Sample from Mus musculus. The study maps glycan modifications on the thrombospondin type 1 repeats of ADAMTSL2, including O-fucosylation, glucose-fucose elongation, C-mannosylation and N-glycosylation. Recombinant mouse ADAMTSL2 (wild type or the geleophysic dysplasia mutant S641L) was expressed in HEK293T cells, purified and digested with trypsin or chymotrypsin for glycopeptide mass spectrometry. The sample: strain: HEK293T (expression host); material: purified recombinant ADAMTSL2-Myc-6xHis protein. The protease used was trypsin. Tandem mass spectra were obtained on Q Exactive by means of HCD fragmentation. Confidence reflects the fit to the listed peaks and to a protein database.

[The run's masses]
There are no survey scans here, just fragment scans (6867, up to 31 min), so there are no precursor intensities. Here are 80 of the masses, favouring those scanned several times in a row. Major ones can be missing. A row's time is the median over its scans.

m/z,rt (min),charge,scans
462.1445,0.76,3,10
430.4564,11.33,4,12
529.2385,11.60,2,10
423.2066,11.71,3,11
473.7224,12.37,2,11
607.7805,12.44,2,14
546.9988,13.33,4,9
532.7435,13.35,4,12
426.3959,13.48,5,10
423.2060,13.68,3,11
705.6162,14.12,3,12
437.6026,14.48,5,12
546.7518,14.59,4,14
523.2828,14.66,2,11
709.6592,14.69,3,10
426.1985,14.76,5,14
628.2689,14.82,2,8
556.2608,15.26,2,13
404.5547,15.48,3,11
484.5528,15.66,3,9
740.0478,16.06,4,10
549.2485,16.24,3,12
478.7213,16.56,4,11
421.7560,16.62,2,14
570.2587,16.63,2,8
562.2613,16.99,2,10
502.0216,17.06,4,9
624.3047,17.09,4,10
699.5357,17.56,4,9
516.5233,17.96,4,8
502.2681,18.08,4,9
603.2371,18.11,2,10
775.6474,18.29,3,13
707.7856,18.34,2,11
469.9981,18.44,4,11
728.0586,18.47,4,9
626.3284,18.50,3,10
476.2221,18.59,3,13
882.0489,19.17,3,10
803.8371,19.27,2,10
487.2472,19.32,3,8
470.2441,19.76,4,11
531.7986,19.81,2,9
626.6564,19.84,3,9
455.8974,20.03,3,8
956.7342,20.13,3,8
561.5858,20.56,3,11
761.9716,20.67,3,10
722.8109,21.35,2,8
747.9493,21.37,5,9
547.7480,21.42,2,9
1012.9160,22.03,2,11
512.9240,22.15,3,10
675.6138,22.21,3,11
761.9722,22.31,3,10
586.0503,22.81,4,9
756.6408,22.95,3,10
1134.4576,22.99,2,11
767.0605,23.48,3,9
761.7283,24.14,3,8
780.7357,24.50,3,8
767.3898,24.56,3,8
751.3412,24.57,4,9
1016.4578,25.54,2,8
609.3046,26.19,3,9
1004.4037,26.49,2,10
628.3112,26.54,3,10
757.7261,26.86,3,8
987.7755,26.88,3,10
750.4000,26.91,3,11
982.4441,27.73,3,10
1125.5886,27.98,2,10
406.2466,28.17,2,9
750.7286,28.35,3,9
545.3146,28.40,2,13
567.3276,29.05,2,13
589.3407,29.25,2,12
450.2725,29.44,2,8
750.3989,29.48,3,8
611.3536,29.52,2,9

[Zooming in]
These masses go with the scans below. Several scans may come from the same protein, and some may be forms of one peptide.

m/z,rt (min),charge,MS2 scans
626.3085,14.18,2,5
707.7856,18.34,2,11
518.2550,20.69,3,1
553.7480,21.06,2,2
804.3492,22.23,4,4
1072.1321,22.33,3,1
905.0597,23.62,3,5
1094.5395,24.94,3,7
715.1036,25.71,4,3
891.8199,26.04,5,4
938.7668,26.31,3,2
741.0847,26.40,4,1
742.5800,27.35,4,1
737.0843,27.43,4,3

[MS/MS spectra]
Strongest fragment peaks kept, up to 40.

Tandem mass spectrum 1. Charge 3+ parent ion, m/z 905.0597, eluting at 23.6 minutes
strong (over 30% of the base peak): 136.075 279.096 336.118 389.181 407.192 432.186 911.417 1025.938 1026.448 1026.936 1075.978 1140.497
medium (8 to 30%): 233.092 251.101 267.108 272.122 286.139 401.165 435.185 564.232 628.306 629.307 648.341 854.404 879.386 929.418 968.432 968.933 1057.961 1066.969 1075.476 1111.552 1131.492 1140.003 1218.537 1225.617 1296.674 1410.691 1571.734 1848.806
Interpretation: YDGVEVDDSYC[Carbamidomethyl]DALTRPEPVHEF (very strong, 99%)
Annotation:
136.075  imm Y
251.101  a2
267.108  internal HE
272.122  internal DGV
279.096  b2
286.139  internal GVE
336.118  b3
401.165  internal DGVE
407.192  a4
432.186  y3
435.185  b4
564.232  b5
628.306  y5
648.341  y11++
854.404  y7
968.432  y16++
968.933  y16++ iso1
1025.938  y17++
1026.448  y17++ iso1
1066.969  y18-NH3++
1075.476  y18++
1075.978  y18++ iso1
1111.552  y9
1131.492  y19-NH3++
1140.003  y19++
1410.691  y12

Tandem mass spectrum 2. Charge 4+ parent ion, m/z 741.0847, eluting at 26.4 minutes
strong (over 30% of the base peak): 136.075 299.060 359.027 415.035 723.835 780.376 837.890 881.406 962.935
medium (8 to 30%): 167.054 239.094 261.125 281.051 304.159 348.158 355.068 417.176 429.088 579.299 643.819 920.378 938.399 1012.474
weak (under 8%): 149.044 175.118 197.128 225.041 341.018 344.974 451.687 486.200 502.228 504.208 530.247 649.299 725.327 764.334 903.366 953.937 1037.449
Interpretation: M[Oxidation]LSPGFDSSVYSDLC[Carbamidomethyl]EATEAVRPEER (very strong, 99%)
Annotation:
136.075  imm Y
175.118  y1
197.128  b2-CH4SO
261.125  b2
304.159  y2
348.158  b3
417.176  internal PGFD
502.228  b5
504.208  internal PGFDS
579.299  y10++
643.819  y11++
649.299  b6
723.835  y12++
764.334  b7
780.376  y13++
837.890  y14++
881.406  y15++
920.378  b9-H2O
938.399  b9
953.937  y16-H2O++
962.935  y16++
1012.474  y17++
1037.449  b10

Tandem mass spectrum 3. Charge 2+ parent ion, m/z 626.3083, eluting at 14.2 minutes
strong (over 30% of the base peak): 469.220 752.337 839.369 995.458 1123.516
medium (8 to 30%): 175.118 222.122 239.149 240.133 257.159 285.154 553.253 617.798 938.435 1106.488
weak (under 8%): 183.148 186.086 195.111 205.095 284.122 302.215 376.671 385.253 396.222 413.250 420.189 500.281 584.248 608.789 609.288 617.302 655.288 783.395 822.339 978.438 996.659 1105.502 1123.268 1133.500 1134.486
Interpretation: KQGVSPADMYR (very strong, 99%)
Annotation:
175.118  y1
186.086  internal QG
239.149  b2-H2O
240.133  b2-NH3
257.159  b2
284.122  internal PAD
285.154  internal QGV
376.671  y6++
385.253  a4
396.222  b4-NH3
413.250  b4
420.189  y7++
469.220  y3
500.281  b5
553.253  y10-H2O++
584.248  y4
617.302  p-H2O++
617.798  p-NH3++
655.288  y5
752.337  y6
783.395  b8
822.339  y7-NH3
839.369  y7
938.435  y8
978.438  y9-NH3
995.458  y9
1105.502  y10-H2O
1106.488  y10-NH3
1123.516  y10

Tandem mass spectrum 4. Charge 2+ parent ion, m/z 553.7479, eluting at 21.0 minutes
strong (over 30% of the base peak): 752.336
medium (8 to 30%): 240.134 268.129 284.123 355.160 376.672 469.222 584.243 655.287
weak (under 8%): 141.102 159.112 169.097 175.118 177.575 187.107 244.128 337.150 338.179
Against scan 3, this peptide measures about 145.12 Da lighter. Shared peaks include that scan's y1, y3, y4, y5, y6 and y6++. Moved by the same mass: that scan's b4 to 268.129 (b3 here), b5 to 355.160 (b4 here).
Interpretation: [Gln->pyro-Glu]-QGVSPADMYR (very strong, 99%)
Annotation:
141.102  internal PA-CO
159.112  internal VS-CO
169.097  internal PA
175.118  y1
187.107  internal VS
240.134  a3
244.128  internal GVS
268.129  b3
284.123  internal PAD
337.150  b4-H2O
338.179  y2
355.160  b4
376.672  y6++
469.222  y3
584.243  y4
655.287  y5
752.336  y6

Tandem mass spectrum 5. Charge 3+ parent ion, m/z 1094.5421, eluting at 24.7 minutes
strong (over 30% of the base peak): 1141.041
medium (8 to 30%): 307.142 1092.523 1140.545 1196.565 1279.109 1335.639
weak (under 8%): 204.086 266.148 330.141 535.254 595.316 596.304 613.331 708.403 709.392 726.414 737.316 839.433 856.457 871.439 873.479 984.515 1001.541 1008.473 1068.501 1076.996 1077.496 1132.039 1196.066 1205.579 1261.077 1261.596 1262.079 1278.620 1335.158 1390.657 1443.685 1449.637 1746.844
Interpretation: LGLNSQLFQPPAPEVELGPSRGQESN[Deamidated]EVC[Carbamidomethyl]K (strong, 85%)
Annotation:
266.148  internal PPA
307.142  y2
330.141  internal NSQ
535.254  y4
595.316  b6-H2O
596.304  b6-NH3
613.331  b6
708.403  b7-H2O
709.392  b7-NH3
726.414  b7
737.316  y6
856.457  b8-NH3
873.479  b8
984.515  b9-NH3
1001.541  b9
1008.473  y18++
1092.523  y20++
1132.039  y21-H2O++
1141.041  y21++
1196.066  y22-H2O++
1196.565  y22-NH3++
1278.620  y23++
1335.158  y24++
1390.657  y25-NH3++

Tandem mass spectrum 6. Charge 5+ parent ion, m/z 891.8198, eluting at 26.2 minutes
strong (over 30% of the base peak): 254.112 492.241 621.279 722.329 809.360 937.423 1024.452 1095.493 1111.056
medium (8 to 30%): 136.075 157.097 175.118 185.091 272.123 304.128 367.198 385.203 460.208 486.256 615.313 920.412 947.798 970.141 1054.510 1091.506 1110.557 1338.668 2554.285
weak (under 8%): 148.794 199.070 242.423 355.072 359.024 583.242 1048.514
Interpretation: SPSITFEYTLLQSPHMHHLPPVYYSFSEAASQSTESTER (strong, 90%)
Annotation:
136.075  imm Y
157.097  a2
175.118  y1
185.091  b2
254.112  b3-H2O
272.123  b3
367.198  b4-H2O
385.203  b4
460.208  y8-H2O++
486.256  b5
492.241  y4
615.313  b6-H2O
621.279  y5
722.329  y6
809.360  y7
920.412  y8-NH3
937.423  y8
1024.452  y9
1095.493  y10
1110.557  b19++
1338.668  b23++

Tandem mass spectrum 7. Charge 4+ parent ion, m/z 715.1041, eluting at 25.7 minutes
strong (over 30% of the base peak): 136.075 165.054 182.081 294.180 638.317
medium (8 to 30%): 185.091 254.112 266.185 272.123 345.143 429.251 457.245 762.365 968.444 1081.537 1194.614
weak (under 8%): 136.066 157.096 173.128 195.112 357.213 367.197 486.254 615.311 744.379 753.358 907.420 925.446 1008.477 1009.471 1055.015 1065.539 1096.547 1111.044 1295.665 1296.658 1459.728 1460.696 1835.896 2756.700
Compared with scan 6, this peptide measures about 1597.68 Da lighter. Shared peaks include that scan's b2, b3 and b5.
Interpretation: SPSITFEYTLLQSPHMHHLPPVYY (strong, 90%)
Annotation:
136.075  imm Y
157.096  a2
182.081  y1
185.091  b2
195.112  internal PP
254.112  b3-H2O
272.123  b3
294.180  internal PPV
345.143  y2
367.197  b4-H2O
457.245  internal PPVY
486.254  b5
615.311  b6-H2O
638.317  y5
753.358  internal PHMHHL
762.365  b7
907.420  b8-H2O

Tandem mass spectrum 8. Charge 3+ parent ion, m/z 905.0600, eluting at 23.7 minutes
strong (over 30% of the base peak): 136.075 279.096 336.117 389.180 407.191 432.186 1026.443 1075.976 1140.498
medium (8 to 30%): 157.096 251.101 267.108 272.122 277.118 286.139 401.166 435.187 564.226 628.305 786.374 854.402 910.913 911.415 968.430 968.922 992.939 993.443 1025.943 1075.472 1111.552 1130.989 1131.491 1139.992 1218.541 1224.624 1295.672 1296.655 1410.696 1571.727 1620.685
Same precursor as scan 1 and at about the same time. Recurring here: scan 1's y5, y7, y9, y12, y16++, y17++, y18++ and y19++.
Interpretation: YDGVEVDDSYC[Carbamidomethyl]DALTRPEPVHEF (very strong, 99%)
Annotation:
136.075  imm Y
157.096  internal GV
251.101  a2
267.108  internal HE
272.122  internal DGV
277.118  y2-H2O
279.096  b2
286.139  internal GVE
336.117  b3
401.166  internal DGVE
407.191  a4
432.186  y3
435.187  b4
564.226  b5
628.305  y5
854.402  y7
910.913  y15++
911.415  y15++ iso1
968.430  y16++
1025.943  y17++
1026.443  y17++ iso1
1075.472  y18++
1075.976  y18++ iso1
1111.552  y9
1130.989  y19-H2O++
1131.491  y19-NH3++
1139.992  y19++
1224.624  y10
1295.672  y11
1410.696  y12

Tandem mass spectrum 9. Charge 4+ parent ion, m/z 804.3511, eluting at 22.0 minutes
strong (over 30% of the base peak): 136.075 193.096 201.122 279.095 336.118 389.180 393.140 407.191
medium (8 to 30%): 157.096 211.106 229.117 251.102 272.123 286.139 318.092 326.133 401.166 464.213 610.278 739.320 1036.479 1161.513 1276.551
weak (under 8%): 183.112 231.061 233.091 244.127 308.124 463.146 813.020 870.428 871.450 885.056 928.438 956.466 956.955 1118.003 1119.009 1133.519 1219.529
Interpretation: YDGVEVDDSYC[Carbamidomethyl]D[Carbamidomethyl]ALTRPEPVHEFC[Carbamidomethyl]AGR (very weak, 25%); or YDGVEVDDSYC[Carbamidomethyl]DALTRPEPVH[Carbamidomethyl]EFC[Carbamidomethyl]AGR (very weak, 15%)
The doubt is over which residue is modified.
Annotation (best match):
136.075  imm Y
157.096  internal GV
201.122  internal VE-CO
211.106  internal VE-H2O
229.117  internal VE
231.061  internal DD
251.102  a2
272.123  internal DGV
279.095  b2
286.139  internal GVE
308.124  a3
318.092  internal DDS
336.118  b3
401.166  internal DGVE
610.278  y5
739.320  y6
813.020  y20+++
870.428  y15++
956.466  y16++
1036.479  y17++
1118.003  y18++
1161.513  y19++
1276.551  y21++

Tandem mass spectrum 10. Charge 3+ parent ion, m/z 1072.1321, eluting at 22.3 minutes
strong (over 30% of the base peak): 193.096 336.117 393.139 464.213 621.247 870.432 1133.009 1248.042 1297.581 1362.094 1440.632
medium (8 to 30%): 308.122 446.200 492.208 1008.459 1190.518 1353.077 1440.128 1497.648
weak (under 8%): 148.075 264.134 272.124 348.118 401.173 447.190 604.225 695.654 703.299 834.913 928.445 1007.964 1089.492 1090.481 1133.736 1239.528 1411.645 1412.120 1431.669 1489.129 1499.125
Interpretation: [Carbamidomethyl]-YDGVEVDDSYC[Carbamidomethyl]DALTRPEPVHEFC[Carbamidomethyl]AGR (very weak, 35%)
Annotation:
193.096  a1
272.124  internal DGV
308.122  a2
336.117  b2
393.139  b3
464.213  a4
492.208  b4
621.247  b5
834.913  y14++
870.432  y15++
1007.964  y17++
1008.459  y17++ iso1
1089.492  y18++
1133.009  y19++
1190.518  y20++
1239.528  y21-NH3++
1248.042  y21++
1297.581  y22++
1353.077  y23-H2O++
1362.094  y23++
1440.128  y25++
1440.632  y25++ iso1
1489.129  y26-NH3++
1497.648  y26++

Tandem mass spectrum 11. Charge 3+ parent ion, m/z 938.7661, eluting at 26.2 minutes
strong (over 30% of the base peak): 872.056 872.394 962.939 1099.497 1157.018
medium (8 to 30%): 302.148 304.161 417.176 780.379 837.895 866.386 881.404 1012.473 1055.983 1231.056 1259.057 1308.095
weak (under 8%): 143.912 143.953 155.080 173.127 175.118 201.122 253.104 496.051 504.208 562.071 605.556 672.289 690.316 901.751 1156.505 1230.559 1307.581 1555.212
Relative to scan 2, this peptide measures about 147.03 Da lighter. The peaks in common include scan 2's y1, y2, y13++, y14++, y15++, y16++ and y17++. Shifted by that mass: scan 2's b3 to 201.122 (b2 here).
Interpretation: LSPGFDSSVYSDLC[Carbamidomethyl]EATEAVRPEER (very strong, 99%)
Annotation:
155.080  internal PG
173.127  a2
175.118  y1
201.122  b2
302.148  internal PGF
304.161  y2
417.176  internal PGFD
504.208  internal PGFDS
780.379  y13++
837.895  y14++
872.056  y23+++
872.394  y15-H2O++
881.404  y15++
962.939  y16++
1012.473  y17++
1055.983  y18++
1099.497  y19++
1157.018  y20++
1230.559  y21++
1259.057  y22++
1307.581  y23++

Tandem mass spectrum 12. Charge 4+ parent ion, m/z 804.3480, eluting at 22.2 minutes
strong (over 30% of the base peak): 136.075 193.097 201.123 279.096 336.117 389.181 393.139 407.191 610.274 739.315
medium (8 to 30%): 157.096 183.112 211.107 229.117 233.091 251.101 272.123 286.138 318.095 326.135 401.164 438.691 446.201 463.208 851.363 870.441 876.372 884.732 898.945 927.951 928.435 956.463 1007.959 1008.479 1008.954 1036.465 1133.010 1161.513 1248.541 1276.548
Interpretation: YDGVEVDD[Carbamidomethyl]SYC[Carbamidomethyl]DALTRPEPVHEFC[Carbamidomethyl]AGR (very weak, 10%); or YDGVEVD[Carbamidomethyl]DSYC[Carbamidomethyl]DALTRPEPVHEFC[Carbamidomethyl]AGR (very weak, 10%); or YDGVEVDDSYC[Carbamidomethyl]DALTRPE[Carbamidomethyl]PVHEFC[Carbamidomethyl]AGR (very weak, 5%); or [Carbamidomethyl]-YDGVEVDDSYC[Carbamidomethyl]DALTRPEPVHEFC[Carbamidomethyl]AGR (very weak, 5%)
The doubt is over which residue is modified.
Annotation (best match):
136.075  imm Y
157.096  internal GV
201.123  internal VE-CO
211.107  internal VE-H2O
229.117  internal VE
251.101  a2
272.123  internal DGV
279.096  b2
286.138  internal GVE
336.117  b3
401.164  internal DGVE
438.691  y7++
463.208  y4
610.274  y5
739.315  y6
851.363  y21+++
870.441  y15++
876.372  y7
927.951  y16++
1007.959  y17++
1133.010  y19++
1276.548  y21++

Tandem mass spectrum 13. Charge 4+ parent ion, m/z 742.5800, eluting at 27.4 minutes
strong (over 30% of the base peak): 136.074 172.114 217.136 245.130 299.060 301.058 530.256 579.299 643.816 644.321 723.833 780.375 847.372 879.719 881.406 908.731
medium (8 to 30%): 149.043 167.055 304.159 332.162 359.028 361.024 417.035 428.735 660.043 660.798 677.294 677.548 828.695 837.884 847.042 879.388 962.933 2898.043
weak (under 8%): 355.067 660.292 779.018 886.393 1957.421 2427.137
Relative to scan 2, the neutral mass is about 5.98 Da heavier. Shared peaks include that scan's y2, y10++, y11++, y12++, y13++, y14++, y15++ and y16++.
Interpretation: MLSPGFDSSVYSDLC[Carbamidomethyl]EATEAVRPEER, carrying a sodium ion in place of a proton (+21.982 Da) at an undetermined site (strong, 90%)
Annotation:
136.074  imm Y
217.136  a2
245.130  b2
304.159  y2
332.162  b3
428.735  y7++
530.256  y4
579.299  y10++
643.816  y11++
644.321  y11++ iso1
723.833  y12++
779.018  y20+++
780.375  y13++
837.884  y14++
847.042  y22+++
879.388  y23+++
881.406  y15++
962.933  y16++

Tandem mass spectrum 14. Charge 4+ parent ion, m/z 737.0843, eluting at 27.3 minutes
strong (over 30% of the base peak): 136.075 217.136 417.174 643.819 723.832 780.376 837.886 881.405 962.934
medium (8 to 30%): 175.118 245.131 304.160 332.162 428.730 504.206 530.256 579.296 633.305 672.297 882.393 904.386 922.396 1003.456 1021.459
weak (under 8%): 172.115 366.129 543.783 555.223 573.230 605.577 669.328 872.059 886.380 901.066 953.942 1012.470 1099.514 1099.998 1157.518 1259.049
Compared with scan 2, the neutral mass is about 16.00 Da lighter. Shared peaks include that scan's y10++, y11++, y12++, y13++, y14++, y15++, y16++ and y17++. Shifted by that mass: that scan's b2 to 245.131, b3 to 332.162, b6 to 633.305, b9 to 922.396, b10 to 1021.459.
Interpretation: MLSPGFDSSVYSDLC[Carbamidomethyl]EATEAVRPEER (very strong, 99%)
Annotation:
136.075  imm Y
175.118  y1
217.136  a2
245.131  b2
304.160  y2
332.162  b3
366.129  internal YSD
417.174  internal PGFD
428.730  y7++
504.206  internal PGFDS
530.256  y4
543.783  y9++
579.296  y10++
633.305  b6
643.819  y11++
669.328  y5-NH3
723.832  y12++
780.376  y13++
837.886  y14++
872.059  y23+++
881.405  y15++
901.066  y24+++
904.386  b9-H2O
922.396  b9
953.942  y16-H2O++
962.934  y16++
1003.456  b10-H2O
1012.470  y17++
1021.459  b10
1099.514  y19++
1259.049  y22++

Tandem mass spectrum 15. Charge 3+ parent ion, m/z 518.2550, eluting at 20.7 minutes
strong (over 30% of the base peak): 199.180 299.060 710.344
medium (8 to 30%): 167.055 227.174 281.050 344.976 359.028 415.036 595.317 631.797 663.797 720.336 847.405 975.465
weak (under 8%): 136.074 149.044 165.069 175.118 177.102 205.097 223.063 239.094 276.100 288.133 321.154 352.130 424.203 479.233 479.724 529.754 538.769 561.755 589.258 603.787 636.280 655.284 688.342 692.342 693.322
Interpretation: LLGFM[Oxidation]QHN[Deamidated]GSLYR (very strong, 99%)
Annotation:
136.074  imm Y
175.118  y1
177.102  internal GF-CO
199.180  a2
205.097  internal GF
227.174  b2
276.100  internal M[Oxidation]Q
321.154  y2-NH3
352.130  internal GFM[Oxidation]
424.203  y7++
479.233  y8-H2O++
479.724  b8++
529.754  y9-CH4SO++
561.755  y9++
595.317  y5
631.797  y11-CH4SO++
655.284  y11-NH3++
663.797  y11++
688.342  b6-H2O
693.322  y6-NH3
710.344  y6
720.336  y12++
847.405  y7
975.465  y8

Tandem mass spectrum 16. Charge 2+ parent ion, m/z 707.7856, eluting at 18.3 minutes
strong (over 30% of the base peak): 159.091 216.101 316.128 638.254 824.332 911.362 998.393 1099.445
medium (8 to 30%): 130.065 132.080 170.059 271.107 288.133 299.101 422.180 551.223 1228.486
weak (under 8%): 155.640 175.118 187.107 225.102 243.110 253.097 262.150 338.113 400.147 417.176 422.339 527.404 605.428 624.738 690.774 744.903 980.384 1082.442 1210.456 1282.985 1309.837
Interpretation: WETSSWSEC[Carbamidomethyl]SR (very strong, 99%)
Annotation:
159.091  imm W
175.118  y1
262.150  y2
288.133  a2
316.128  b2
417.176  b3
422.180  y3
551.223  y4
638.254  y5
824.332  y6
911.362  y7
980.384  y8-H2O
998.393  y8
1099.445  y9
1228.486  y10

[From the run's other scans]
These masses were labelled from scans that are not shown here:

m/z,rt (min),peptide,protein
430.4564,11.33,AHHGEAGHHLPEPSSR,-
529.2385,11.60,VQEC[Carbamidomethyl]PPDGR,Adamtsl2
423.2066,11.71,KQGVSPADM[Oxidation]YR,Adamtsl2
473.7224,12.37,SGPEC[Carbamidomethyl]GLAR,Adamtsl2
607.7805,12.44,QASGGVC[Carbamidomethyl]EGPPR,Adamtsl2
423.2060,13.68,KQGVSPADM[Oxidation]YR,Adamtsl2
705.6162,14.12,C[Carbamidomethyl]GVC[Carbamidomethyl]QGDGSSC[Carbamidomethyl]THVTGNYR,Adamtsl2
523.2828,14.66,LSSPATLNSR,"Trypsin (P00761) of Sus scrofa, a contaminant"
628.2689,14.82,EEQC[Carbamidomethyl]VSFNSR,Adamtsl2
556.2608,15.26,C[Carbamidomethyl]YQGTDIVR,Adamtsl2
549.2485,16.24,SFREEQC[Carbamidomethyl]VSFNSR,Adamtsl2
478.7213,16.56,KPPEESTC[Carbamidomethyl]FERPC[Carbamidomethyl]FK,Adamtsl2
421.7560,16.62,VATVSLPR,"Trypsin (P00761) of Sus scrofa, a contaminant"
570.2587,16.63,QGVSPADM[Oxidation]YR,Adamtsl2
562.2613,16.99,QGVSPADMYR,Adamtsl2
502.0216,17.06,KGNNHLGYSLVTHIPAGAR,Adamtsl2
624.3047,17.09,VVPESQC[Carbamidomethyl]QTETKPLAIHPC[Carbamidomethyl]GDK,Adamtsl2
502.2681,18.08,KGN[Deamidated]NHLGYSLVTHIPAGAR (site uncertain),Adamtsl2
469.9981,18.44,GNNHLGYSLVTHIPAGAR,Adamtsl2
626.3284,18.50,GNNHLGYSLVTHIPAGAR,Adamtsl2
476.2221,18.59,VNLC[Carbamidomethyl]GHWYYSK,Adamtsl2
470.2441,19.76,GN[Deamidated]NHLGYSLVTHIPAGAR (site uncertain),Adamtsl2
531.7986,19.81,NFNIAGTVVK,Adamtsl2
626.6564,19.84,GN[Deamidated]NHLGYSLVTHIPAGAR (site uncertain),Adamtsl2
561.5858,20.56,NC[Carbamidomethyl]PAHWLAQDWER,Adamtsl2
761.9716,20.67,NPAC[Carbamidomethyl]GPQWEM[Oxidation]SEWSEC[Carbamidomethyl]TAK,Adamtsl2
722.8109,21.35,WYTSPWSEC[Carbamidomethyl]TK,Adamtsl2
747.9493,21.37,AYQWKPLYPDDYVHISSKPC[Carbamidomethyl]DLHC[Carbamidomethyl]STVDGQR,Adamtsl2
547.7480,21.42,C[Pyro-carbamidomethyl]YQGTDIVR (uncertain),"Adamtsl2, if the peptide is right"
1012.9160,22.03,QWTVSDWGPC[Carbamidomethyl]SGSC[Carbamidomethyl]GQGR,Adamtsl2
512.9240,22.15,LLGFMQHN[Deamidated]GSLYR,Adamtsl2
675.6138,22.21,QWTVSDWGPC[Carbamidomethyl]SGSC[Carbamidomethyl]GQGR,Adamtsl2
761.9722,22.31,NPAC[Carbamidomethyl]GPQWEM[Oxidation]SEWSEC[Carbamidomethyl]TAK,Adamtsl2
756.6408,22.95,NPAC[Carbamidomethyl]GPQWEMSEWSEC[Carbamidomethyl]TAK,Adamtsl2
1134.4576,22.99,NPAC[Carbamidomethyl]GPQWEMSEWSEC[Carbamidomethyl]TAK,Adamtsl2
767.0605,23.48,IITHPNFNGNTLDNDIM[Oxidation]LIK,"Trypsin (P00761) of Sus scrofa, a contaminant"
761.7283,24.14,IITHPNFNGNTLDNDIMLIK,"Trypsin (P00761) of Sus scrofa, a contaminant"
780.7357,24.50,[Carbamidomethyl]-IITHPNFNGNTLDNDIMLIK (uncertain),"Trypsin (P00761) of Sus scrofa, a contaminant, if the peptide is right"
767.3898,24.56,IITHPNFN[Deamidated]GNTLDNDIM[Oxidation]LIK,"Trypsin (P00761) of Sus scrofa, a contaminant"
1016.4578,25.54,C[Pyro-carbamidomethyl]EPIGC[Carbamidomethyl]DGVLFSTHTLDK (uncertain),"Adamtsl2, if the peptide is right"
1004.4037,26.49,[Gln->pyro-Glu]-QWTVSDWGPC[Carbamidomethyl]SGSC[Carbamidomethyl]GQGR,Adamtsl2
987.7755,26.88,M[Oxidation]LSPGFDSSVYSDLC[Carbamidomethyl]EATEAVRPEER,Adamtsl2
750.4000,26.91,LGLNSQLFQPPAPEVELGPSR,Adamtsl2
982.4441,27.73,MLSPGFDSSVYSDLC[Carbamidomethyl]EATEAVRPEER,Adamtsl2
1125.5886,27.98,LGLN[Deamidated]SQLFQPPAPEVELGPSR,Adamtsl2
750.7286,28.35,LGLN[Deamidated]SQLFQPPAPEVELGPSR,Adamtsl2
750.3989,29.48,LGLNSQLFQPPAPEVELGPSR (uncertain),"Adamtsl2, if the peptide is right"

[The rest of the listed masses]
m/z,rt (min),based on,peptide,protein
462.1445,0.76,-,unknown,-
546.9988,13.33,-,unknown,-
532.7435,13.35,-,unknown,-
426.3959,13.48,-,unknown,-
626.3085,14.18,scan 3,KQGVSPADMYR,Adamtsl2
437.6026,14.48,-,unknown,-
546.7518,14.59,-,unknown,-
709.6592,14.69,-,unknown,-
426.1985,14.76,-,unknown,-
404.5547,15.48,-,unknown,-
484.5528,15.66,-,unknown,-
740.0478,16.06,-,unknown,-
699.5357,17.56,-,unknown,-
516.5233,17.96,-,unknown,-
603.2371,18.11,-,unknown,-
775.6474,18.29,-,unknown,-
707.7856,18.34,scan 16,WETSSWSEC[Carbamidomethyl]SR,Adamtsl2
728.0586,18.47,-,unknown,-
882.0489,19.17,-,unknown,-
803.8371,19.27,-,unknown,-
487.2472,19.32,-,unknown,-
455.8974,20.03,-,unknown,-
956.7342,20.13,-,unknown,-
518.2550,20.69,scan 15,LLGFM[Oxidation]QHN[Deamidated]GSLYR,Adamtsl2
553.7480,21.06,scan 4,[Gln->pyro-Glu]-QGVSPADMYR,Adamtsl2
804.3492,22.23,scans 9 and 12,YDGVEVDDSYC[Carbamidomethyl]D[Carbamidomethyl]ALTRPEPVHEFC[Carbamidomethyl]AGR (only a guess),"Adamtsl2, if the peptide is right"
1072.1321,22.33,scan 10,[Carbamidomethyl]-YDGVEVDDSYC[Carbamidomethyl]DALTRPEPVHEFC[Carbamidomethyl]AGR (only a guess),"Adamtsl2, if the peptide is right"
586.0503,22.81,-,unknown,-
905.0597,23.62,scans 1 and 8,YDGVEVDDSYC[Carbamidomethyl]DALTRPEPVHEF,Adamtsl2
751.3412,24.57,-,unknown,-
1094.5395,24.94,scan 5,LGLNSQLFQPPAPEVELGPSRGQESN[Deamidated]EVC[Carbamidomethyl]K,Adamtsl2
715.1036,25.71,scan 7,SPSITFEYTLLQSPHMHHLPPVYY,Adamtsl2
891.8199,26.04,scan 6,SPSITFEYTLLQSPHMHHLPPVYYSFSEAASQSTESTER,Adamtsl2
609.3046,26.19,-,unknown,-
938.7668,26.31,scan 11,LSPGFDSSVYSDLC[Carbamidomethyl]EATEAVRPEER,Adamtsl2
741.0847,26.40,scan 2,M[Oxidation]LSPGFDSSVYSDLC[Carbamidomethyl]EATEAVRPEER,Adamtsl2
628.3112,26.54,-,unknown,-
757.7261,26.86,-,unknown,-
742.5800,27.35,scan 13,"MLSPGFDSSVYSDLC[Carbamidomethyl]EATEAVRPEER, carrying a sodium ion in place of a proton (+21.982 Da) at an undetermined site",Adamtsl2
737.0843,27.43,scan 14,MLSPGFDSSVYSDLC[Carbamidomethyl]EATEAVRPEER,Adamtsl2
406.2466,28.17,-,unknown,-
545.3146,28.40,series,"probably an ethoxylated polymer, one of a series 44.026 Da apart in neutral mass",-
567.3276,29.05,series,"probably an ethoxylated polymer, one of a series 44.026 Da apart in neutral mass",-
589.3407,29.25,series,"probably an ethoxylated polymer, one of a series 44.026 Da apart in neutral mass",-
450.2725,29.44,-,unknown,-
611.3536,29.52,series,"probably an ethoxylated polymer, one of a series 44.026 Da apart in neutral mass",-

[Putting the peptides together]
- Scans 1, 2, 3, 4, 5, 6, 7, 8, 11, 13, 14, 15 and 16: 10 peptides of ADAMTS-like protein 2 (Adamtsl2, Q7TSK7). These scans cover residues 321-359, 367-379, 386-415, 563-573, 600-622, 632-642 and 658-683 of its 957 residues. Scans 9, 10 and 12 may belong here too.